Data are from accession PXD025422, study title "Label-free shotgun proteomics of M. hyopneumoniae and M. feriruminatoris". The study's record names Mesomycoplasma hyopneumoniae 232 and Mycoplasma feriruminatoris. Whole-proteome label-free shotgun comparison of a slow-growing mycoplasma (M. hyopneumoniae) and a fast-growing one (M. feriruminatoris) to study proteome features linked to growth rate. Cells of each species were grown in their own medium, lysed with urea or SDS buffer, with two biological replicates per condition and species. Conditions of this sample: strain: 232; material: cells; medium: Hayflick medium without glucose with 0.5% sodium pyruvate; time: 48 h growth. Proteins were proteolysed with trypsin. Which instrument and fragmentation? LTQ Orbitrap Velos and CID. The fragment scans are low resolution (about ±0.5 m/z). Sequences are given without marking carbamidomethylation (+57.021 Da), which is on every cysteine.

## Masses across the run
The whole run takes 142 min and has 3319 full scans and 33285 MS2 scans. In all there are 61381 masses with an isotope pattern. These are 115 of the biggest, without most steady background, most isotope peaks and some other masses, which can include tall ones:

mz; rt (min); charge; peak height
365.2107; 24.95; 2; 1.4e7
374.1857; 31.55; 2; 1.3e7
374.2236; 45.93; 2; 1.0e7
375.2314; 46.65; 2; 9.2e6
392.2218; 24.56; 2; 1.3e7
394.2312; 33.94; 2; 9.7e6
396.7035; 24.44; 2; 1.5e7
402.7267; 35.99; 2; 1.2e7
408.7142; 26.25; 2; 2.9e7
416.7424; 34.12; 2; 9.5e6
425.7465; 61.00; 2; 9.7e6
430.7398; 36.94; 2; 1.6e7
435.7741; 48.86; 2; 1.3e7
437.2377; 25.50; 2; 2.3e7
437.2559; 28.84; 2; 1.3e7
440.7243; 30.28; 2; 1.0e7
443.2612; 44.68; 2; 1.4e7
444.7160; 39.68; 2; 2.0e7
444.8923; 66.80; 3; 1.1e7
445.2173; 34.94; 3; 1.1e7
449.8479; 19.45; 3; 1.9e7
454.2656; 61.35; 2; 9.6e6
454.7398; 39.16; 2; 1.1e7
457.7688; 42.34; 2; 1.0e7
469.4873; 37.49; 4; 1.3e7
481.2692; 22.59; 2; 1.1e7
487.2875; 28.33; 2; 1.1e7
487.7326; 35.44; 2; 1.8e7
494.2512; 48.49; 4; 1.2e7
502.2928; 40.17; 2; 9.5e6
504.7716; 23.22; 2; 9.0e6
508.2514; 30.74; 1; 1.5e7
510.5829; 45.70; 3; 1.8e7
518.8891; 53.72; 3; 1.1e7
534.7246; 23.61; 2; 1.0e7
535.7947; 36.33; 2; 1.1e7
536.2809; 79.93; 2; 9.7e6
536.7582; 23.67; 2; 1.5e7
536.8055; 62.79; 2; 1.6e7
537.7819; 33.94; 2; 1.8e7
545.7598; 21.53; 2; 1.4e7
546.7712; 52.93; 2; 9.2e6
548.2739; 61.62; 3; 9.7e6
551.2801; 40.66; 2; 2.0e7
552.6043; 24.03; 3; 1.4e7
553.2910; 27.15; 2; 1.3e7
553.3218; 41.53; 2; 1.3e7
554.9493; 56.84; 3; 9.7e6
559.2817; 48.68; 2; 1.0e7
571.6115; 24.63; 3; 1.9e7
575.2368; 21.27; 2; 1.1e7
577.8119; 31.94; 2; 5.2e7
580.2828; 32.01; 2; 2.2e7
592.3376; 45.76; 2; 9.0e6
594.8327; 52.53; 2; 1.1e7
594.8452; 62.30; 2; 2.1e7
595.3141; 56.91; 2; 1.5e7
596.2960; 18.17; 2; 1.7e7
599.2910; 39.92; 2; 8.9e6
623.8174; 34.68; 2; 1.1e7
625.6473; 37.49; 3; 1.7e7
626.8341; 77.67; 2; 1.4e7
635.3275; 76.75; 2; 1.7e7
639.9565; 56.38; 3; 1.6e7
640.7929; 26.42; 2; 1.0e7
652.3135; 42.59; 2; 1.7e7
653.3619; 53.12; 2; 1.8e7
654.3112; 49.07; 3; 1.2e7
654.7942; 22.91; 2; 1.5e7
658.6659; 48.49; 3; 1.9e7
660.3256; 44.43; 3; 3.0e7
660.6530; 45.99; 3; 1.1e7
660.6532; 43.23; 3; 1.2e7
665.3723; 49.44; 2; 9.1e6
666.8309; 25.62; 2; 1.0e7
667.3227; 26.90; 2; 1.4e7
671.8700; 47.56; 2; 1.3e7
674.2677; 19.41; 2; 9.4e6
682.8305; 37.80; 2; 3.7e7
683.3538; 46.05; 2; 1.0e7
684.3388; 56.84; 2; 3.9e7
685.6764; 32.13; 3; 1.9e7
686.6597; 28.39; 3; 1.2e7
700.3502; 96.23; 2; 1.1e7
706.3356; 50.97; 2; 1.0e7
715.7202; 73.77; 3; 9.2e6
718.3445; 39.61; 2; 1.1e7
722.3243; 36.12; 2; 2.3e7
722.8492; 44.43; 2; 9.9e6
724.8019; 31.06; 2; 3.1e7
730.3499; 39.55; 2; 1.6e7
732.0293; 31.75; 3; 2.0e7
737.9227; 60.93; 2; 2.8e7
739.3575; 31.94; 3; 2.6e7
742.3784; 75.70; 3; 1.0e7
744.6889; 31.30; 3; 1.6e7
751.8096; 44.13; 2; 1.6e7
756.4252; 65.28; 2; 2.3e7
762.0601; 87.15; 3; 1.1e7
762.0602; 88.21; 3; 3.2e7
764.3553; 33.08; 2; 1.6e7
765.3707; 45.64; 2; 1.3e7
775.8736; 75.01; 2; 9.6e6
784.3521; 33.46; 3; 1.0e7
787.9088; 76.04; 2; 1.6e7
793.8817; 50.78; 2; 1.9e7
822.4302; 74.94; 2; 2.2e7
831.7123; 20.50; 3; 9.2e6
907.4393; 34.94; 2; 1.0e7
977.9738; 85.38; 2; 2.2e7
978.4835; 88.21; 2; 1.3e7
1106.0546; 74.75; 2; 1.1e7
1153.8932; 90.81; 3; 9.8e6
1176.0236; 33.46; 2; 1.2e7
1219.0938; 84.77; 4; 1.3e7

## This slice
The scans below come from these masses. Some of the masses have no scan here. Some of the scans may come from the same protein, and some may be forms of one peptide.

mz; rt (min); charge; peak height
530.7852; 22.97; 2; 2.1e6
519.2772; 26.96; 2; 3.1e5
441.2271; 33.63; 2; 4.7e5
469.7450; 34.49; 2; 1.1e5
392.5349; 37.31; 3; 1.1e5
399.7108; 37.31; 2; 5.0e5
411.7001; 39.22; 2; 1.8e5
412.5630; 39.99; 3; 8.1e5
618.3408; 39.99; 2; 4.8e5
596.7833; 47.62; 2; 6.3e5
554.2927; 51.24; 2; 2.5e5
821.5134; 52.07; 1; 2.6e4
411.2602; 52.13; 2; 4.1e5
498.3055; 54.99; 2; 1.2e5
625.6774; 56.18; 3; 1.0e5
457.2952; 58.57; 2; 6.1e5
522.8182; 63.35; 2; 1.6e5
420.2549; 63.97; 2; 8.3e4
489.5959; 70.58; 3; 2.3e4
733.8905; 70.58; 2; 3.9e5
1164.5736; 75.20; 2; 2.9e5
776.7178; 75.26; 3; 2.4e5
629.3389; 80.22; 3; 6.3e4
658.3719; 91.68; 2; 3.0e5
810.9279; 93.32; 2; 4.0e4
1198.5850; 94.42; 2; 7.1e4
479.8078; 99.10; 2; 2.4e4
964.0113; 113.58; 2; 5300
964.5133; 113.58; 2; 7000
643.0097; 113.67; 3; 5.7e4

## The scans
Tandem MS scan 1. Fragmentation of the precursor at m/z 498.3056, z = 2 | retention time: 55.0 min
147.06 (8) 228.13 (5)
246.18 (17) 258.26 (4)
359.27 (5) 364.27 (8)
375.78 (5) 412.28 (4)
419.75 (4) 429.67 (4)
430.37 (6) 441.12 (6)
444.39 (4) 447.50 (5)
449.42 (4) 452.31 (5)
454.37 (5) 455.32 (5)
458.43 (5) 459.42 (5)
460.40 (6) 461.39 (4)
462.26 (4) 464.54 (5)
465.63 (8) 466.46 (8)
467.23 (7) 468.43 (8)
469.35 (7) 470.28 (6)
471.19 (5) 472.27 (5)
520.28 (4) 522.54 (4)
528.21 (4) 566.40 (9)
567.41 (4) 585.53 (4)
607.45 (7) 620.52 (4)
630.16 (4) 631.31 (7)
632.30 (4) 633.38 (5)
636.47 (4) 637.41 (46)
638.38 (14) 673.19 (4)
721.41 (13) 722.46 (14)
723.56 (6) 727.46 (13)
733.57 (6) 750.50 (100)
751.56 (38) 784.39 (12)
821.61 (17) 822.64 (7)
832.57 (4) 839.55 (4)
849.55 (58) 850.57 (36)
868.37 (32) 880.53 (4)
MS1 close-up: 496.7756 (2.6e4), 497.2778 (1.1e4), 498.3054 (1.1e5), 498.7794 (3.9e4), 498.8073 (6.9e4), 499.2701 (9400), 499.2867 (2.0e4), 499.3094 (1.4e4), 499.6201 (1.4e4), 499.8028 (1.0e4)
Annotated peaks: y1 (147.06), y2 (246.18), y3 (359.27), y4 (430.37), b4 (566.40), b4 iso1 (567.41), b5 (637.41), b5 iso1 (638.38), a6 (722.46), b6 (750.50), b6 iso1 (751.56), a7 or y7-H2O (821.61), b7-NH3 (832.57), y7 (839.55), b7 (849.55), b7 iso1 (850.57)
Proposed peptide: RFYVAIVK, probability 99%

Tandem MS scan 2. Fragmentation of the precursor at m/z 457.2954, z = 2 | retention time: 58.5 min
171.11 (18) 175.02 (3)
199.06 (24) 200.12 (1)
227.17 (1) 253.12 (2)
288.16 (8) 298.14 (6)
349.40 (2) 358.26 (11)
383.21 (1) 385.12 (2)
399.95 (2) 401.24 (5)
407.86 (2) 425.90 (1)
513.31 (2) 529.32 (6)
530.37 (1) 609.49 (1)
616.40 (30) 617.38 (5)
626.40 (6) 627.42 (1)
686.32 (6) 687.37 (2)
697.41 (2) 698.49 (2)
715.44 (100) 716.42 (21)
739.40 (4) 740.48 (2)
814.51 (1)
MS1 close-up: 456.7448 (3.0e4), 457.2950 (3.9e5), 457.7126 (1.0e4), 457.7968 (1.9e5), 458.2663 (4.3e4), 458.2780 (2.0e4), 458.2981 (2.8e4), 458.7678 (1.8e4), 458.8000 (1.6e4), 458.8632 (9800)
Annotated peaks: a2 (171.11), y1 (175.02), b2 (199.06), y2 (288.16), b3 (298.14), y6²⁺ (358.26), y3 (401.24), b5 (513.31), y4 (529.32), y4 iso1 (530.37), y5 (616.40), y5 iso1 (617.38), b6 (626.40), b6 iso1 (627.42), y6-NH3 (698.49), y6 (715.44), y6 iso1 (716.42), b7 (739.40), b7 iso1 (740.48)
Proposed peptide: VVVSQLIR, probability 99%

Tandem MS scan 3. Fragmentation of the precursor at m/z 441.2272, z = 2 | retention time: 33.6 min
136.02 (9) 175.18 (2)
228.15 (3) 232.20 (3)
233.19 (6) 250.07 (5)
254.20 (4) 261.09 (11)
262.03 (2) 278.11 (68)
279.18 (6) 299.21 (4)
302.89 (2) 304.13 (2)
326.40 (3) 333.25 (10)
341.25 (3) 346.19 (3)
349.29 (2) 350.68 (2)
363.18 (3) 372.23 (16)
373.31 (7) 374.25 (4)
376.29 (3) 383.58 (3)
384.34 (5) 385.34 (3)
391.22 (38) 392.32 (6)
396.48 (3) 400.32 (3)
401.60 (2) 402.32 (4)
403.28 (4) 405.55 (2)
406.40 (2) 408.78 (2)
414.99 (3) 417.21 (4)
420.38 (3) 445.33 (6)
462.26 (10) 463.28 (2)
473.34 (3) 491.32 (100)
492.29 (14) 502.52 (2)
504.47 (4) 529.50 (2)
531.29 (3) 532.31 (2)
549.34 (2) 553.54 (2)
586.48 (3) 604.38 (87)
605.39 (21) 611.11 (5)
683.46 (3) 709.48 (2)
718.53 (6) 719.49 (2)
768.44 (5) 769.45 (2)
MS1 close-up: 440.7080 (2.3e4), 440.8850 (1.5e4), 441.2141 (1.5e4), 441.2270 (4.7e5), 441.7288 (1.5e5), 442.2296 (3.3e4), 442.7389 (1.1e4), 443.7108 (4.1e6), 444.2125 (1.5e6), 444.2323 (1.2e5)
Annotated peaks: y1 (175.18), y2 (232.20), a2 (250.07), b2-NH3 (261.09), b2 (278.11), y3 (333.25), a3 (363.18), b3 (391.22), b3 iso1 (392.32), y4-H2O (402.32), b4-NH3 (445.33), b4 (462.26), b4 iso1 (463.28), y5-H2O (473.34), y5 (491.32), y5 iso1 (492.29), b5-H2O (531.29), b5 (549.34), y6 (604.38), y6 iso1 (605.39)
Proposed peptide: YNLASTGR, probability 99%

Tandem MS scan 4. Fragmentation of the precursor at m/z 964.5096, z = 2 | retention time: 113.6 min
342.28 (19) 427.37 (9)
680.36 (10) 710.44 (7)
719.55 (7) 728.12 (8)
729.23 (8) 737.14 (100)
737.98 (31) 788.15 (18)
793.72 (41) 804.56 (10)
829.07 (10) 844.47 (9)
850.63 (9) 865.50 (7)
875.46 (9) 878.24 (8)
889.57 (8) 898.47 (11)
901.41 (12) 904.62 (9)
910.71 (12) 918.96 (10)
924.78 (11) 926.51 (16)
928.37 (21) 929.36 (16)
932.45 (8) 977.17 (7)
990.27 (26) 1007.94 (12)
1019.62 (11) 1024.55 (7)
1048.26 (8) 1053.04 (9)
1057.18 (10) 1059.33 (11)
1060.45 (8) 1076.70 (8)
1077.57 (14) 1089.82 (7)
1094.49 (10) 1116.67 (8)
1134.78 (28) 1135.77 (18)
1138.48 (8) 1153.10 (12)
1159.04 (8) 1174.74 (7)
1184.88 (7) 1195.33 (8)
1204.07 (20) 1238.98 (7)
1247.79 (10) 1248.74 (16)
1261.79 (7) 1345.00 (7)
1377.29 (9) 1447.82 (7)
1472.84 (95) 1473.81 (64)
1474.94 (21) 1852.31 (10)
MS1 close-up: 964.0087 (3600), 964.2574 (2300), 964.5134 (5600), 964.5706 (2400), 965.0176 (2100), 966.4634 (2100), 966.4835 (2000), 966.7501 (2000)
Annotated peaks: b3 (342.28), a4 (427.37), b6 (680.36), y12-H2O²⁺ (728.12), y12²⁺ (737.14), b7 or y13²⁺ (793.72), y6 (804.56), b8 (850.63), y8 (1077.57), y9-H2O (1116.67), y9 (1134.78), y9 iso1 (1135.77), y10 (1247.79), y12 (1472.84), y12 iso1 (1473.81)
Proposed peptide: VEIIPQLGSWMEIFHK with an M+1 precursor, probability 85%

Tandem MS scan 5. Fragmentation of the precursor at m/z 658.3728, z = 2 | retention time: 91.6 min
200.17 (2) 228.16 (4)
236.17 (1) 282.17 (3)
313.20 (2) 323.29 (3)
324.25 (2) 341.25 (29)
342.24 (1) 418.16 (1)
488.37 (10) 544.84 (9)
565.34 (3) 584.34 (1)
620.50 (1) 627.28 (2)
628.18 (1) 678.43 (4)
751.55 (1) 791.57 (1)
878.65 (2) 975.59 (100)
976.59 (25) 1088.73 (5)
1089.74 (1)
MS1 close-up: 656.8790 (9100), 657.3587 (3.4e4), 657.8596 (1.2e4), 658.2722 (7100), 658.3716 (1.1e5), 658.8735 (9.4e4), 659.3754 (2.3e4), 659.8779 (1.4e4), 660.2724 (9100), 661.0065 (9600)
Annotated peaks: a2 (200.17), b2 (228.16), a3 (313.20), b3-H2O (323.29), b3 (341.25), y8²⁺ (488.37), y9²⁺ (544.84), y4 (565.34), y5 (678.43), b7 (751.55), y7 (878.65), y8 (975.59), y8 iso1 (976.59), y9 (1088.73), y9 iso1 (1089.74)
Proposed peptide: NLIPSIIFNER, probability 99%

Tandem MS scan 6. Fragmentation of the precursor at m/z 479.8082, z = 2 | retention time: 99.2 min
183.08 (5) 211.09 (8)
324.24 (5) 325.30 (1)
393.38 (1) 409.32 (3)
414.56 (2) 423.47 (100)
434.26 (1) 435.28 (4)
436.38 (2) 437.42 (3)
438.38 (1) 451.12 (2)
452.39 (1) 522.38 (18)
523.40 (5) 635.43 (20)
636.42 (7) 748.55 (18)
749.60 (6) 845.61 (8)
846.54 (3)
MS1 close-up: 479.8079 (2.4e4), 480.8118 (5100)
Annotated peaks: a2 (183.08), b2 (211.09), b3 (324.24), a4 (409.32), y7²⁺ (423.47), y3 (435.28), b4 (437.42), y4 (522.38), y4 iso1 (523.40), y5 (635.43), y5 iso1 (636.42), y6 (748.55), y6 iso1 (749.60), y7 (845.61), y7 iso1 (846.54)
Proposed peptide: IPLLSFLR, probability 99%

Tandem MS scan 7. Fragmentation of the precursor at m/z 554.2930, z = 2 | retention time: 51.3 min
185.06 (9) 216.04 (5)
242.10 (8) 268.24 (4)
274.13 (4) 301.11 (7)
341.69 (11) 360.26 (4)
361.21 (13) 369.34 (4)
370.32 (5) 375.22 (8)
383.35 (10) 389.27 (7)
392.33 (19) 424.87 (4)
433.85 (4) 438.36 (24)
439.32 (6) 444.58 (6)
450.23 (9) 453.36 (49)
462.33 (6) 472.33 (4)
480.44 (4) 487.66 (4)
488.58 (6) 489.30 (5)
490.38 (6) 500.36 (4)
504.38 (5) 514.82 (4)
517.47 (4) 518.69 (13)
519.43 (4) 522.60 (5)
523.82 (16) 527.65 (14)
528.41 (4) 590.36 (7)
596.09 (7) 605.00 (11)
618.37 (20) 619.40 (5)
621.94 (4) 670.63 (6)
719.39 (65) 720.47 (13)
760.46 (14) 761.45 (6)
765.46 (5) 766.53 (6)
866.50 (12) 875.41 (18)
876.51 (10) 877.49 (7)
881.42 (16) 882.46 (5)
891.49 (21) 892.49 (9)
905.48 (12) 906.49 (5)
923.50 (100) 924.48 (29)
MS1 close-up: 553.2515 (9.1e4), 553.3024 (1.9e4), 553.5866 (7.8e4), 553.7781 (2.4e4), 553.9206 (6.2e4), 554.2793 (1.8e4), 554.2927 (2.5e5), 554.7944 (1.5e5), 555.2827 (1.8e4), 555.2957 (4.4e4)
Annotated peaks: b2 (185.06), b3 (242.10), y2 (274.13), y6²⁺ (360.26), a4 (361.21), y3 (375.22), b4 (389.27), y7²⁺ (433.85), y8-H2O²⁺ (453.36), b5-H2O (472.33), b5 (490.38), y4 (504.38), y5 (618.37), y5 iso1 (619.40), y6 (719.39), y6 iso1 (720.47), y7 (866.50), y8-H2O or a9 (905.48), y8 (923.50), y8 iso1 (924.48)
Proposed peptide: AIGFTNETVR, probability 99%

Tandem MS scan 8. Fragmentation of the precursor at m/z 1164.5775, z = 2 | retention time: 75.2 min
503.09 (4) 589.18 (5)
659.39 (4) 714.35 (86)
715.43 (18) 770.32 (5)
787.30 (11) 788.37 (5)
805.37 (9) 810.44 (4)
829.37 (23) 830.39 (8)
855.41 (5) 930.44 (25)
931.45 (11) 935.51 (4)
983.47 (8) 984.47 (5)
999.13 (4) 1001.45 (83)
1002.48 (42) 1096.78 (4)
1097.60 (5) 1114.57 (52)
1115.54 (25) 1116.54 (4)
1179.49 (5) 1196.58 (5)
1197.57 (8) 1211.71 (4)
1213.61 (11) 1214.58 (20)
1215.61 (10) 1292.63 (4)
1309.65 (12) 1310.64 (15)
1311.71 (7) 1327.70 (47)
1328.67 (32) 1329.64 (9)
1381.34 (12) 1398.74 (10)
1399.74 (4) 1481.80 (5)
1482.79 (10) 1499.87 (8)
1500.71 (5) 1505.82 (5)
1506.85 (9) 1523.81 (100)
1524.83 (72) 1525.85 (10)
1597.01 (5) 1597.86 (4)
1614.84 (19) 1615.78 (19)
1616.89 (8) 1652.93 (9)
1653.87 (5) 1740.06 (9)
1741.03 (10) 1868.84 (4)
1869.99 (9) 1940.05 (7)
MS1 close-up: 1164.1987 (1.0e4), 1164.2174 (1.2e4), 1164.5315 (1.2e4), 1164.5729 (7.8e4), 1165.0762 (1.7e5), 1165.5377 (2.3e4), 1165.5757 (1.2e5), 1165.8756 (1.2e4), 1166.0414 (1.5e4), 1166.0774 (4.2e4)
Annotated peaks: b5 (589.18), b6-NH3 (659.39), y6 (714.35), y6 iso1 (715.43), b7-H2O (787.30), b7 (805.37), y7 (829.37), y7 iso1 (830.39), y8 (930.44), y8 iso1 (931.45), b9-H2O or y9-H2O (983.47), y18²⁺ (999.13), y9 or b9 (1001.45), y10 (1114.57), b10 (1115.54), b10 iso1 (1116.54), b11-NH3 (1197.57), y11 (1213.61), b11 (1214.58), b11 iso1 (1215.61), b12-H2O or y12-H2O (1309.65), b12-NH3 or y12-NH3 (1310.64), y12 (1327.70), y12 iso1 (1328.67), b13 (1398.74), b13 iso1 (1399.74), b14-H2O (1481.80), b14-NH3 (1482.79), b14 (1499.87), b14 iso1 (1500.71), y14-H2O (1505.82), y14-NH3 (1506.85), y14 (1523.81), y14 iso1 (1524.83), b15 (1614.84), b15 iso1 (1615.78), y15 (1652.93), y15 iso1 (1653.87), y16 (1740.06), y16 iso1 (1741.03), y17 (1868.84)
Proposed peptide: SMLQESEPVNVIATDPNLNEK, probability 99%

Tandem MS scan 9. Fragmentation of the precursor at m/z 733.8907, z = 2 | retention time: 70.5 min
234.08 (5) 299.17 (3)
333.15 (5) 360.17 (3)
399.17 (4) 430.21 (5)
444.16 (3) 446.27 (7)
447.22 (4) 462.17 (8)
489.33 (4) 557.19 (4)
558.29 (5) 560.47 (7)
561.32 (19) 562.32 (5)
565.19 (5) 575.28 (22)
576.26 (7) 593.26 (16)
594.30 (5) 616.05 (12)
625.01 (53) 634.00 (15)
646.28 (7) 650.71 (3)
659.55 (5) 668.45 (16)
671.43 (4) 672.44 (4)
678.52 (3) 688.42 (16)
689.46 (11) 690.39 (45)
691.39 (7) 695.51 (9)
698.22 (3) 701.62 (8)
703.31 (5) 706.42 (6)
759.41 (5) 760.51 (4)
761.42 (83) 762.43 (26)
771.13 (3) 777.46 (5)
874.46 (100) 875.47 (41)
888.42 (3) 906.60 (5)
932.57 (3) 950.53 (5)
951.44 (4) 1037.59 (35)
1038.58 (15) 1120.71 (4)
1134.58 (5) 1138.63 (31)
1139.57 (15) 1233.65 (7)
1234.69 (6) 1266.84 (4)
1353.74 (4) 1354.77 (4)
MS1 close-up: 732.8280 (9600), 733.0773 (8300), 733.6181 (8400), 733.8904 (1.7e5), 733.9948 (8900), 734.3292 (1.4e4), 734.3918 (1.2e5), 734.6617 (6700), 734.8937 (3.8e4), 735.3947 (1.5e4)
Annotated peaks: y2 (234.08), y3 (333.15), b4 (430.21), y4 (446.27), y5 (561.32), y5 iso1 (562.32), b5-H2O (575.28), b5 (593.26), b5 iso1 (594.30), y11-H2O²⁺ (625.01), y11²⁺ (634.00), y12-H2O²⁺ (668.45), y6-H2O (672.44), b6-H2O (688.42), y6 (690.39), y6 iso1 (691.39), b6 (706.42), b7-H2O (759.41), y7 (761.42), y7 iso1 (762.43), b7 (777.46), y8 (874.46), y8 iso1 (875.47), b8-H2O (888.42), b8 (906.60), y9 (1037.59), y9 iso1 (1038.58), b10 (1134.58), y10 (1138.63), y10 iso1 (1139.57), b11 (1233.65), b11 iso1 (1234.69), y12 (1353.74), y12 iso1 (1354.77)
Proposed peptide: ISQTYLAEDLVSK, probability 99%

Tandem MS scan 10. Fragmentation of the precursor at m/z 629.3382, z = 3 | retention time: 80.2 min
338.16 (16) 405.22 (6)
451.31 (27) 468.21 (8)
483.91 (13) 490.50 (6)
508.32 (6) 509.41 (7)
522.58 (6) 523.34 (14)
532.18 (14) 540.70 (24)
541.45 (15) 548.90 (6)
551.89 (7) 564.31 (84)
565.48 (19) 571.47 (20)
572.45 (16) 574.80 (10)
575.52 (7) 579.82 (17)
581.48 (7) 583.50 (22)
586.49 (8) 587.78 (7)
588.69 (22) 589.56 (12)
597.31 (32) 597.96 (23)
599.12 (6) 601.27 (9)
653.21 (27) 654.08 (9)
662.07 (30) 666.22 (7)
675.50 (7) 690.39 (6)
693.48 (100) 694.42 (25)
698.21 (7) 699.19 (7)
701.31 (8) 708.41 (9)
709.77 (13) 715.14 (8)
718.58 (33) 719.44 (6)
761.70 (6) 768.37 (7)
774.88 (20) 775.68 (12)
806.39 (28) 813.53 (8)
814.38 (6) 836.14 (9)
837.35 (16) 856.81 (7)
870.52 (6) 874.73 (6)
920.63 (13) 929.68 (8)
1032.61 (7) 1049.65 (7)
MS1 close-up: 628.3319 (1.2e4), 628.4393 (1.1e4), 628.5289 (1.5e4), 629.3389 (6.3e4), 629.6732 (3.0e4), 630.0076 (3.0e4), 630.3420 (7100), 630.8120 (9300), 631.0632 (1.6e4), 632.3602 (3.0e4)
Annotated peaks: y2 (338.16), y3 (451.31), b8²⁺ (483.91), b4 (508.32), b9²⁺ (540.70), y4 (564.31), y4 iso1 (565.48), b14³⁺ (571.47), b10²⁺ (597.31), b11²⁺ (662.07), y5 (693.48), y5 iso1 (694.42), b6 (708.41), b12²⁺ (718.58), b13²⁺ (774.88), y6 (806.39), b7 (837.35), y7 (920.63), y8 (1049.65)
Proposed peptide: HKLESLEENLELIYR, probability 99%

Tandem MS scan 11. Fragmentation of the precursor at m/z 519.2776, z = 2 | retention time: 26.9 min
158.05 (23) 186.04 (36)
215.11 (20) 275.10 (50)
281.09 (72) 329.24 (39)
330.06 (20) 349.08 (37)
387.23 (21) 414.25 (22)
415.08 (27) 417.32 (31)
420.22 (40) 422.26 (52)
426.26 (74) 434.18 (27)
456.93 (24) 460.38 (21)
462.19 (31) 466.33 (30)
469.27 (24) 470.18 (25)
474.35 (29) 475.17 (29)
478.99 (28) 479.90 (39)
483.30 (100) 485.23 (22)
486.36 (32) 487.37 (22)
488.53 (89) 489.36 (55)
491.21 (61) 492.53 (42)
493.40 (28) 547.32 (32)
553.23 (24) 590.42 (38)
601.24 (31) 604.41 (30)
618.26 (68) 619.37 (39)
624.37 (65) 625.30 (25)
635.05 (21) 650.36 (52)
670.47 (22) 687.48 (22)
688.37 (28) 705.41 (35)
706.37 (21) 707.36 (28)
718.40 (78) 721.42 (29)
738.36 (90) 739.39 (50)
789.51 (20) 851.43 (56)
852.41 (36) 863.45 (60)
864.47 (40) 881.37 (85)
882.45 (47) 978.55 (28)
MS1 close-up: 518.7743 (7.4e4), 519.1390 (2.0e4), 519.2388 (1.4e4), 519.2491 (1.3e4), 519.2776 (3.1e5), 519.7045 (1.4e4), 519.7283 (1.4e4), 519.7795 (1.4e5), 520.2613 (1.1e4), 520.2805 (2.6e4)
Compared with scan 3, the neutral mass is about 156.10 Da heavier. Shared peaks include scan 3's y5 and y6. Moved by the same mass: scan 3's b2 to 434.18 (b3 here), b3 to 547.32 (b4 here), b4 to 618.26 (b5 here), b5 to 705.41 (b6 here).
Annotated peaks: y1-NH3 (158.05), y2-NH3 (215.11), y4 (420.22), b3 (434.18), y5 (491.21), b4 (547.32), y6 (604.41), b5 (618.26), b6-NH3 (688.37), b6 (705.41), y7 (718.40), b8 (863.45), b8 iso1 (864.47), y8 (881.37), y8 iso1 (882.45)
Proposed peptide: RYNLASTGR, probability 99%

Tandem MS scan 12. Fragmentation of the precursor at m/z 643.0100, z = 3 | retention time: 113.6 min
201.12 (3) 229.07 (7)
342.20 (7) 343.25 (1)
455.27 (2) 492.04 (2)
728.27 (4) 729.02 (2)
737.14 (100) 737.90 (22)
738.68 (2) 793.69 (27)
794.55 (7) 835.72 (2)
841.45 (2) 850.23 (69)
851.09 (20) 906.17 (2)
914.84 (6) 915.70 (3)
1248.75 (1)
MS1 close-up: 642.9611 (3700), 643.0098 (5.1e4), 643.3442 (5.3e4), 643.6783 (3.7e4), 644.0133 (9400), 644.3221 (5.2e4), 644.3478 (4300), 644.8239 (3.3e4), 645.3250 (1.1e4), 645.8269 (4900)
Annotated peaks: a2 (201.12), b2 (229.07), b3 (342.20), b4 (455.27), y12²⁺ (737.14), y13²⁺ (793.69), y14²⁺ (850.23), y15-NH3²⁺ (906.17), y15²⁺ (914.84)
Proposed peptide: VEIIPQLGSWMEIFHK, probability 90%

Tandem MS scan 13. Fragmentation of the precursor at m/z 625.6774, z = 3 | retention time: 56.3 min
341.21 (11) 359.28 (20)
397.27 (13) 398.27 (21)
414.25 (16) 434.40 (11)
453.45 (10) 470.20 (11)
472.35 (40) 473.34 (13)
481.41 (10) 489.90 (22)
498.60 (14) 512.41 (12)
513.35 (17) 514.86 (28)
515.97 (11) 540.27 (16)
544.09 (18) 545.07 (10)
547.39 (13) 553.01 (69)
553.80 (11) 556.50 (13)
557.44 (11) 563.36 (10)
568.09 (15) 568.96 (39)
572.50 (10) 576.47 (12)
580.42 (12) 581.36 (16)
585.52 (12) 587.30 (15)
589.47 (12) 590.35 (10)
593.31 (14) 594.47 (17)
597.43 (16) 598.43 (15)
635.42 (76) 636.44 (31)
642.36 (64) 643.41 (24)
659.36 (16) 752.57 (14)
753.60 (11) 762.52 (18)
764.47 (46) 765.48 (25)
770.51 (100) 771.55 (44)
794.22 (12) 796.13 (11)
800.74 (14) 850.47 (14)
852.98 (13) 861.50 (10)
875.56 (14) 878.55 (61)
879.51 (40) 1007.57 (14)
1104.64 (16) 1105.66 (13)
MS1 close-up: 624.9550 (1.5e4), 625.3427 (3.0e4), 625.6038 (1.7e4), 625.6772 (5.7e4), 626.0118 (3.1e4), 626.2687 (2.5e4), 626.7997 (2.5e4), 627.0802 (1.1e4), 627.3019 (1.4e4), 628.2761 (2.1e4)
Annotated peaks: y3 (359.28), b4-NH3 (397.27), b4 (414.25), b8²⁺ (434.40), y4 (472.35), y4 iso1 (473.34), b5 (513.35), y9²⁺ (553.01), y5 (635.42), y5 iso1 (636.44), b6 (642.36), b6 iso1 (643.41), y6 (764.47), y6 iso1 (765.48), b7 (770.51), b7 iso1 (771.55), b14²⁺ (794.22), b15²⁺ or b8-NH3 (850.47), y7-NH3 (861.50), y7 (878.55), y7 iso1 (879.51), y8 (1007.57), y9 (1104.64), y9 iso1 (1105.66)
Proposed peptide: GSLRVEKPENEYLAIR with an M+1 precursor, probability 99%

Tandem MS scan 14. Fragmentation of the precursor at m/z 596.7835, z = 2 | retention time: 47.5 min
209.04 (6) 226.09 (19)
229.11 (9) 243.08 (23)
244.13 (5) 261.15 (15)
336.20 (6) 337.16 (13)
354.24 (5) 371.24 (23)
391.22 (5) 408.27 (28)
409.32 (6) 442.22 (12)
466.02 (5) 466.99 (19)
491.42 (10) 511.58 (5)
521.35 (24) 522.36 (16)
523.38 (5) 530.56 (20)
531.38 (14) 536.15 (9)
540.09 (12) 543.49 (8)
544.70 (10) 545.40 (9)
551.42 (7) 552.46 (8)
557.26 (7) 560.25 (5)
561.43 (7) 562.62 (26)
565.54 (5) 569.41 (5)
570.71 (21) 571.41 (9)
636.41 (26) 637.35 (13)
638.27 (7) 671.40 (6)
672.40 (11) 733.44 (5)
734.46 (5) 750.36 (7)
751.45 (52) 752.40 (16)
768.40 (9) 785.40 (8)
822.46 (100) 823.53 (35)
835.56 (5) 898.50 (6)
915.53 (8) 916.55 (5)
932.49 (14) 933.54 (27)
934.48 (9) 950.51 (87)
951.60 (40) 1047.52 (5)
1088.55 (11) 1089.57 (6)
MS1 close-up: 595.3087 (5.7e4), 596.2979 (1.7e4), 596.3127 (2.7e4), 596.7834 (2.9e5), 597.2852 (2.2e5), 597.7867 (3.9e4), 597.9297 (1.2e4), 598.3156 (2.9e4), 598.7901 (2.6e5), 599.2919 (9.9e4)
Annotated peaks: b2-NH3 (226.09), b2 (243.08), y2 (261.15), b3-NH3 (354.24), b3 (371.24), y3-NH3 (391.22), y3 (408.27), y3 iso1 (409.32), b4 (442.22), y4 (521.35), y9²⁺ (540.09), b5 (557.26), y5 (636.41), y5 iso1 (637.35), b6 (672.40), y6-H2O (733.44), y6 (751.45), y6 iso1 (752.40), b7-NH3 (768.40), b7 (785.40), y7 (822.46), y7 iso1 (823.53), b8-NH3 (915.53), b8-NH3 iso1 (916.55), b8 (932.49), y8 (950.51), y8 iso1 (951.60)
Proposed peptide: NQQADDLFNK, probability 99%

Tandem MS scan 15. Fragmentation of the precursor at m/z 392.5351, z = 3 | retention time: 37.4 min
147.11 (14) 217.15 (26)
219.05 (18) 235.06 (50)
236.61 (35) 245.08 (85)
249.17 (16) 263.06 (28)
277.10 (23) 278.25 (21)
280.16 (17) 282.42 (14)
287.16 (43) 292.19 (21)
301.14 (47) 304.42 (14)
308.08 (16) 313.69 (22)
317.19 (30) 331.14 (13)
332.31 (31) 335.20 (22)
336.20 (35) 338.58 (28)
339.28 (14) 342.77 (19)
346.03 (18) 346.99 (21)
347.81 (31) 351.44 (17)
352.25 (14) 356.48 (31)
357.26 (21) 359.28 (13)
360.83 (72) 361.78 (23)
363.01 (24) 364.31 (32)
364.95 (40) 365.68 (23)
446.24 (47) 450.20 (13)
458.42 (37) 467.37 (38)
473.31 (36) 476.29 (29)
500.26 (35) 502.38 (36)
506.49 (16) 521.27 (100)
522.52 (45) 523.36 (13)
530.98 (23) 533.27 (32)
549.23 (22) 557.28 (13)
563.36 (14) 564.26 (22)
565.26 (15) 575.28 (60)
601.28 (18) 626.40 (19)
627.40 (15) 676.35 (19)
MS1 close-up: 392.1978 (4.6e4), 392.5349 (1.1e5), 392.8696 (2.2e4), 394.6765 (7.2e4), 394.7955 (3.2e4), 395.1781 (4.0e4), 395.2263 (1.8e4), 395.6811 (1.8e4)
Annotated peaks: y1 (147.11), b5²⁺ (301.14), y3 (317.19), y6²⁺ (338.58), b6²⁺ (365.68), y4 (446.24), y8²⁺ (473.31), b4 (500.26), y9²⁺ (530.98), y5 (575.28), b5 (601.28), y6 (676.35)
Proposed peptide: DDRITEEGLK, probability 99%

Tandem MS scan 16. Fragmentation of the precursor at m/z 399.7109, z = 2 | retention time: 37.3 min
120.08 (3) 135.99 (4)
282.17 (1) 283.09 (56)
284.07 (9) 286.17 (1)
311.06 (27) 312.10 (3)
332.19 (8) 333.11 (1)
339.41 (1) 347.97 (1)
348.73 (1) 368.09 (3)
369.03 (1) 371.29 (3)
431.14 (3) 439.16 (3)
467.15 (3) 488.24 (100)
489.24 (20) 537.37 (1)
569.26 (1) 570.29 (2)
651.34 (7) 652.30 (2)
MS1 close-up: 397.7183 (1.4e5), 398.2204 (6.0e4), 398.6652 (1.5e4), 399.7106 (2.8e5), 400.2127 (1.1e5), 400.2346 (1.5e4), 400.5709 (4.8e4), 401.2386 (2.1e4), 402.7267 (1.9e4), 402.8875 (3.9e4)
Annotated peaks: Y immonium (135.99), a2 (283.09), b2 (311.06), y3 (332.19), b3 (368.09), y4 (431.14), a4 (439.16), b4 (467.15), y5 (488.24), y5 iso1 (489.24), y6 (651.34), b6 (652.30)
Proposed peptide: FYGVANK, probability 99%

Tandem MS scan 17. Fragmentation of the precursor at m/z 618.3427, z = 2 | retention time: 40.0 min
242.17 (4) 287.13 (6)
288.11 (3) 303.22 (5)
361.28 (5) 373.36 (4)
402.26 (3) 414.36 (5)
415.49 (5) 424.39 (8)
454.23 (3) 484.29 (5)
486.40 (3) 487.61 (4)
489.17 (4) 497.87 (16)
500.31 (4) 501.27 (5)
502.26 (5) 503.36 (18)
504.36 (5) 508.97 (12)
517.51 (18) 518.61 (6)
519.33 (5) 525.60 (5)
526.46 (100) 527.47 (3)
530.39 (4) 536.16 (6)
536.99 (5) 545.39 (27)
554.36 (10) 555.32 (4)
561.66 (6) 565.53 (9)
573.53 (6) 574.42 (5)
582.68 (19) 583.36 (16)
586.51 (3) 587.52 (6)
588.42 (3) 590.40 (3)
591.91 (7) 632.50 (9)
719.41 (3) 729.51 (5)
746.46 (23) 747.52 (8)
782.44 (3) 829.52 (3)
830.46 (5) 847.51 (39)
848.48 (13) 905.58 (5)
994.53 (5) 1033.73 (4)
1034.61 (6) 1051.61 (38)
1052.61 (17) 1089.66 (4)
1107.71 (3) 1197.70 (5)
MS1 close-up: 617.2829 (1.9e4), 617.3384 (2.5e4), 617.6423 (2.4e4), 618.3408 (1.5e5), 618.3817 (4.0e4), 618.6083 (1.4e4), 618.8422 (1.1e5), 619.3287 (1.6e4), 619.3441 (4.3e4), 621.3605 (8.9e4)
Relative to scan 7, the neutral mass is about 128.10 Da heavier. Recurring here: scan 7's b3. Shifted by that mass: that scan's y2 to 402.26 (y3 here), y3 to 503.36 (y4 here), y4 to 632.50 (y5 here), y5 to 746.46 (y6 here), y6 to 847.51 (y7 here).
Annotated peaks: b3 (242.17), y2 (303.22), a4 (361.28), y3 (402.26), y7²⁺ (424.39), y4-NH3 (486.40), y8²⁺ (497.87), y4 (503.36), y4 iso1 (504.36), y9-H2O²⁺ (517.51), y9²⁺ (526.46), b10²⁺ (545.39), y10²⁺ (582.68), y5 (632.50), y6-NH3 (729.51), y6 (746.46), y6 iso1 (747.52), y7-H2O (829.52), y7-NH3 (830.46), y7 (847.51), y7 iso1 (848.48), y8 (994.53), y9-NH3 (1034.61), y9 (1051.61), y9 iso1 (1052.61), b10 (1089.66)
Proposed peptide: AIGFTNETVRK, probability 99%

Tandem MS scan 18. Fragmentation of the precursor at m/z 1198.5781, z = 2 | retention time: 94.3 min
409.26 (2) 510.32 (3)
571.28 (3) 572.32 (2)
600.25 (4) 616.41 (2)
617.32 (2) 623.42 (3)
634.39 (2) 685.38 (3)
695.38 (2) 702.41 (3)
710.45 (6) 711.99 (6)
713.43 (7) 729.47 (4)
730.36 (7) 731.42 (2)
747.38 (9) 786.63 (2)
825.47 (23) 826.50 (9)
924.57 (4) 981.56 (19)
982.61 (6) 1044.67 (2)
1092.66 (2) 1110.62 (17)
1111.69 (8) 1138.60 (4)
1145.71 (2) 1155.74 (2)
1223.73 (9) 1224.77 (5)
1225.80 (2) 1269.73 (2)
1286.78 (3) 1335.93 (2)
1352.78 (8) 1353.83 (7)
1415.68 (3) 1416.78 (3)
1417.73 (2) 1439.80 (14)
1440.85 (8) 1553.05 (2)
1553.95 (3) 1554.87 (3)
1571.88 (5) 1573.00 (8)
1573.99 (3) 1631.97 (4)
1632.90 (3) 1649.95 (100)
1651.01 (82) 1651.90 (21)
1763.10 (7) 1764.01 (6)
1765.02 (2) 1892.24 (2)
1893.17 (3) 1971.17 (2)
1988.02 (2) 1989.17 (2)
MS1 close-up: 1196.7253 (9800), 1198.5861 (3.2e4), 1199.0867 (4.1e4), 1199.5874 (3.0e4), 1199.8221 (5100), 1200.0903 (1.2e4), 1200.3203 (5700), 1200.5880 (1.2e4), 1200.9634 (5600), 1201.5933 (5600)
Annotated peaks: y3 (409.26), b5-H2O (616.41), b5-NH3 (617.32), y5 (623.42), b5 (634.39), y6 (710.45), b6-H2O (729.47), b6-NH3 (730.36), b6-NH3 iso1 (731.42), b6 (747.38), y7 (825.47), y8 (924.57), y9 (981.56), y9 iso1 (982.61), b9 (1044.67), y10-H2O (1092.66), y10 (1110.62), y10 iso1 (1111.69), a10 (1145.71), b10-H2O (1155.74), y11 (1223.73), y11 iso1 (1224.77), b11-NH3 (1269.73), b11 (1286.78), y12 (1352.78), y12 iso1 (1353.83), b12 (1415.68), b12 iso1 (1416.78), y13 (1439.80), y13 iso1 (1440.85), b14-H2O (1553.95), b14 (1571.88), y15-H2O (1631.97), y15 (1649.95), y15 iso1 (1651.01), y16 (1763.10), y16 iso1 (1764.01), b18 (1988.02), b18 iso1 (1989.17)
Proposed peptide: FNNEEIPLSEIEGVDSTIYAR, probability 90%

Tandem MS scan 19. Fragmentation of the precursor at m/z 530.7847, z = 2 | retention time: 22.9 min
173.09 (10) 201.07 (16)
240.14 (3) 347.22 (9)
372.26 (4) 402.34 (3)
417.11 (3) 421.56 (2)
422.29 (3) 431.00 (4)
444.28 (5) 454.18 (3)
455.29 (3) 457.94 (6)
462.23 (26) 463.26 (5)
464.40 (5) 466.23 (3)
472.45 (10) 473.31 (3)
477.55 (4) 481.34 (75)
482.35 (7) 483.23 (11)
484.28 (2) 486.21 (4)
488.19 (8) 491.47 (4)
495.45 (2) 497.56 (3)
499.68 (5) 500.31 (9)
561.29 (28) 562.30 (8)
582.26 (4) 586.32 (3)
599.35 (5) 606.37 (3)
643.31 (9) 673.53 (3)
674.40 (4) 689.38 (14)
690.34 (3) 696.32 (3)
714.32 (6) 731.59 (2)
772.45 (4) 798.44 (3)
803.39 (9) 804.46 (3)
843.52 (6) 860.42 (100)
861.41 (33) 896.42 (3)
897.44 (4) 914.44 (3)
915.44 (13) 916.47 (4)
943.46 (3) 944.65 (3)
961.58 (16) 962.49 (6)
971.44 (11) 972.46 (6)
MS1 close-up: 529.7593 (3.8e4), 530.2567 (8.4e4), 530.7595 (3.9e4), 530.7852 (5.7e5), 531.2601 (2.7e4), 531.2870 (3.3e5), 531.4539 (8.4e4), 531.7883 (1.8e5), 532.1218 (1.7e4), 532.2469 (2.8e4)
Annotated peaks: a2 (173.09), b2 (201.07), b3-H2O (240.14), y3 (347.22), b4 (372.26), y4-H2O (444.28), y4 (462.23), y4 iso1 (463.26), y9-H2O²⁺ (472.45), y9²⁺ (481.34), b5-NH3 (483.23), b5-NH3 iso1 (484.28), b5 (500.31), y5 (561.29), y5 iso1 (562.30), b6-NH3 (582.26), b6 (599.35), y6 (689.38), y6 iso1 (690.34), b7-H2O (696.32), b7 (714.32), b8-NH3 (798.44), y7 (803.39), y7 iso1 (804.46), y8 (860.42), y8 iso1 (861.41), b9-H2O (896.42), b9-NH3 (897.44), b9 (914.44), y9-H2O (943.46), y9 (961.58), y9 iso1 (962.49)
Proposed peptide: VTGNQVDTVK, probability 99%

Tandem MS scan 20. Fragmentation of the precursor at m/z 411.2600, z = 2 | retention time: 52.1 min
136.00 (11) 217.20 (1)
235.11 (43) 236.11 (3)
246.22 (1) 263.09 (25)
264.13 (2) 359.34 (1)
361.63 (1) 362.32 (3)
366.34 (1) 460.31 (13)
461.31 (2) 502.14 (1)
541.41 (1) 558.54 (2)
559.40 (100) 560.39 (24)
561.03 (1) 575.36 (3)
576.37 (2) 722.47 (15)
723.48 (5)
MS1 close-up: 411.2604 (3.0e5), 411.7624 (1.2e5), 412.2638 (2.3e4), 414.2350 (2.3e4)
Annotated peaks: Y immonium (136.00), a2 (235.11), y2 (246.22), b2 (263.09), y3 (359.34), b3 (362.32), y4 (460.31), y4 iso1 (461.31), y5-H2O (541.41), y5 (559.40), y5 iso1 (560.39), b5 (576.37), y6 (722.47), y6 iso1 (723.48)
Proposed peptide: VYVTLVK, probability 99%

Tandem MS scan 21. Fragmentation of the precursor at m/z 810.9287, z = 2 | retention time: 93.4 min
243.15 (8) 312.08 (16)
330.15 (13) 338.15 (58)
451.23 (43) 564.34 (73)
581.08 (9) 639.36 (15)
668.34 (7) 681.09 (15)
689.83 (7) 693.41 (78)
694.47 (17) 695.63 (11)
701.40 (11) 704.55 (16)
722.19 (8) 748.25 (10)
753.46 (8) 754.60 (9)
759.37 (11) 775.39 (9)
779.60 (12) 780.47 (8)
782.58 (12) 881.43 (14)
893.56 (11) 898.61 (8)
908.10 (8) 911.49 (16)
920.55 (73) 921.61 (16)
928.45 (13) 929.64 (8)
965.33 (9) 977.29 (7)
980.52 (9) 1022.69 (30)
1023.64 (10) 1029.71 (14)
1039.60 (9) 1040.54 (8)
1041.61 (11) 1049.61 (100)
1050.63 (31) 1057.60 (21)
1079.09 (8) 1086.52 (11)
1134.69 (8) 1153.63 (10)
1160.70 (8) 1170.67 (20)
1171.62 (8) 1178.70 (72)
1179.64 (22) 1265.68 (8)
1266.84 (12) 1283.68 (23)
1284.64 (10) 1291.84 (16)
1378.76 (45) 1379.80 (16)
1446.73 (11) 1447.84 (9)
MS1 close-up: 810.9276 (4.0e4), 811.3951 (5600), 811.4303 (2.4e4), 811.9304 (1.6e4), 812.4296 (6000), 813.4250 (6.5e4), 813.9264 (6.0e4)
Compared with scan 10, the neutral mass is about 265.15 Da lighter. The peaks in common include scan 10's y2, y3, y4, y5, y7 and y8. Moved by the same mass: that scan's b4 to 243.15 (b2 here).
Annotated peaks: b2 (243.15), b3 (330.15), y2 (338.15), y3 (451.23), y4 (564.34), y11²⁺ (689.83), y5 (693.41), y5 iso1 (694.47), b6 (701.40), y12²⁺ (754.60), b8-NH3 (911.49), y7 (920.55), y7 iso1 (921.61), b8 (928.45), b8 iso1 (929.64), b9-H2O (1039.60), y8 (1049.61), y8 iso1 (1050.63), b9 (1057.60), b10-NH3 (1153.63), b10 (1170.67), b10 iso1 (1171.62), y9 (1178.70), y9 iso1 (1179.64), b11-H2O (1265.68), b11 (1283.68), b11 iso1 (1284.64), y10 (1291.84), y11 (1378.76), y11 iso1 (1379.80), b12 (1446.73), b12 iso1 (1447.84)
Proposed peptide: LESLEENLELIYR, probability 99%

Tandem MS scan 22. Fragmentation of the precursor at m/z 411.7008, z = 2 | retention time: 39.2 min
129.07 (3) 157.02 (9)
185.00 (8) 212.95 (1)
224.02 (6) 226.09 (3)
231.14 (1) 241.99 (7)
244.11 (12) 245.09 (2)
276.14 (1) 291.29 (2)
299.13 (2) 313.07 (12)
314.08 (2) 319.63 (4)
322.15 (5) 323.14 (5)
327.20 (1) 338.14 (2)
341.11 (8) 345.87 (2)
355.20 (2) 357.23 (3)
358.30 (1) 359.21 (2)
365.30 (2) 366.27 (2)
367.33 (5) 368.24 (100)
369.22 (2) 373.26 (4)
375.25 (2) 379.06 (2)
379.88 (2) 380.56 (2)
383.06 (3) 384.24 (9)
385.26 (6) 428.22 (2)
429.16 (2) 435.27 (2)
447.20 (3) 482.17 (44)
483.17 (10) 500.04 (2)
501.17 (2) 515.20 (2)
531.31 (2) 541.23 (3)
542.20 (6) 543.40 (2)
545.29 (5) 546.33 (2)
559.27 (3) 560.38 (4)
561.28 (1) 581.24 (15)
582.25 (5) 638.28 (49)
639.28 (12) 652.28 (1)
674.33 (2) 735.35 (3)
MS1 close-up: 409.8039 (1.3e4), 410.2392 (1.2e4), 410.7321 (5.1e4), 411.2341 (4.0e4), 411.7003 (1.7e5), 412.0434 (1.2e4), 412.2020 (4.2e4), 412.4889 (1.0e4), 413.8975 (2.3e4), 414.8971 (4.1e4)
Annotated peaks: a2 or y1-H2O (157.02), b2 (185.00), b3-H2O (224.02), b3 (241.99), a4 (313.07), y5²⁺ (319.63), y2 (322.15), b4-H2O (323.14), b4 (341.11), y6²⁺ (368.24), y3 (482.17), b5 (501.17), y4 (581.24), y4 iso1 (582.25), y5 (638.28), y5 iso1 (639.28), y6 (735.35)
Proposed peptide: SPGVCFR, probability 99%

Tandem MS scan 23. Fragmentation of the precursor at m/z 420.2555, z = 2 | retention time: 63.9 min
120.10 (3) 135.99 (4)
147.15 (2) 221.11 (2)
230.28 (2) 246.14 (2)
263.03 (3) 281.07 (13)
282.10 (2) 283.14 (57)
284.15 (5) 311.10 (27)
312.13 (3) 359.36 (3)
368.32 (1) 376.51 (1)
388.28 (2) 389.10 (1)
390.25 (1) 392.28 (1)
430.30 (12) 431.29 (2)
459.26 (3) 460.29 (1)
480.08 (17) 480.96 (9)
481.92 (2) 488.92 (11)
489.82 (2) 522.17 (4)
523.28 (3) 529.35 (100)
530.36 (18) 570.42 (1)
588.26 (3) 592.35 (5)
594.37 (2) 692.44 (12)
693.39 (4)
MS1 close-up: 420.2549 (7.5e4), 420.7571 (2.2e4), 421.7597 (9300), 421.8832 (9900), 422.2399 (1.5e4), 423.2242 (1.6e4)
Compared with scan 1, the neutral mass is about 156.10 Da lighter. The peaks in common include that scan's y1, y2, y3 and y4. Moved by the same mass: that scan's b6 to 594.37 (b5 here), b7 to 693.39 (b6 here).
Annotated peaks: Y immonium (135.99), y1 (147.15), y2 (246.14), a2 (283.14), b2 (311.10), y3 (359.36), y4 (430.30), y4 iso1 (431.29), y5 (529.35), y5 iso1 (530.36), b5 (594.37), y6 (692.44), b6 (693.39)
Proposed peptide: FYVAIVK, probability 99%

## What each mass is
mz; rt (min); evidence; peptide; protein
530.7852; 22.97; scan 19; VTGNQVDTVK; rpoB
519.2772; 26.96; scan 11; RYNLASTGR; rpoB
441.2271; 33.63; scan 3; YNLASTGR; rpoB
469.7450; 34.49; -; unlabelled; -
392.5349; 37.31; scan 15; DDRITEEGLK; rpoB
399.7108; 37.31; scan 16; FYGVANK; rpoB
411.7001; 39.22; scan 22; SPGVCFR; rpoB
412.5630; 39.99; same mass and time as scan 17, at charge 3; AIGFTNETVRK; rpoB
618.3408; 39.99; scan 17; AIGFTNETVRK; rpoB
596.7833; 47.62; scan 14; NQQADDLFNK; rpoB
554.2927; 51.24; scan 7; AIGFTNETVR; rpoB
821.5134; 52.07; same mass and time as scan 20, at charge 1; VYVTLVK; rpoB
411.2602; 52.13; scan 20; VYVTLVK; rpoB
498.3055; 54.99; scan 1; RFYVAIVK; rpoB
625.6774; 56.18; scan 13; GSLRVEKPENEYLAIR with an M+1 precursor; rpoB
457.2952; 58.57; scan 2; VVVSQLIR; rpoB
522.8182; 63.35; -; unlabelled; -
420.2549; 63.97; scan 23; FYVAIVK; rpoB
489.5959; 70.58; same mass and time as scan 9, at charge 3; ISQTYLAEDLVSK; rpoB
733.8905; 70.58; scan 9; ISQTYLAEDLVSK; rpoB
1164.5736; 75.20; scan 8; SMLQESEPVNVIATDPNLNEK; rpoB
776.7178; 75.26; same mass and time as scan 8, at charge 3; SMLQESEPVNVIATDPNLNEK; rpoB
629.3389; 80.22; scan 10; HKLESLEENLELIYR; rpoB
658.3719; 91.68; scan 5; NLIPSIIFNER; rpoB
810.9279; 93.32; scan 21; LESLEENLELIYR; rpoB
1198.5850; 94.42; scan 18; FNNEEIPLSEIEGVDSTIYAR; rpoB
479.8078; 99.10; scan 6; IPLLSFLR; rpoB
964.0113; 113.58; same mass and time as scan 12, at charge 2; VEIIPQLGSWMEIFHK; rpoB
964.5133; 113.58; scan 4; VEIIPQLGSWMEIFHK with an M+1 precursor; rpoB
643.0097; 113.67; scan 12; VEIIPQLGSWMEIFHK; rpoB

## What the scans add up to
- Scans 1, 2, 3, 4, 5, 6, 7, 8, 9, 10, 11, 12, 13, 14, 15, 16, 17, 18, 19, 20, 21, 22 and 23: 22 peptides of DNA-directed RNA polymerase subunit beta (rpoB, Q5ZZS1, Mesomycoplasma hyopneumoniae). These scans cover residues 18-24, 71-86, 99-105, 140-154, 159-194, 203-221, 236-250, 255-284, 297-309, 333-353, 366-373 and 380-400 of its 1220 residues.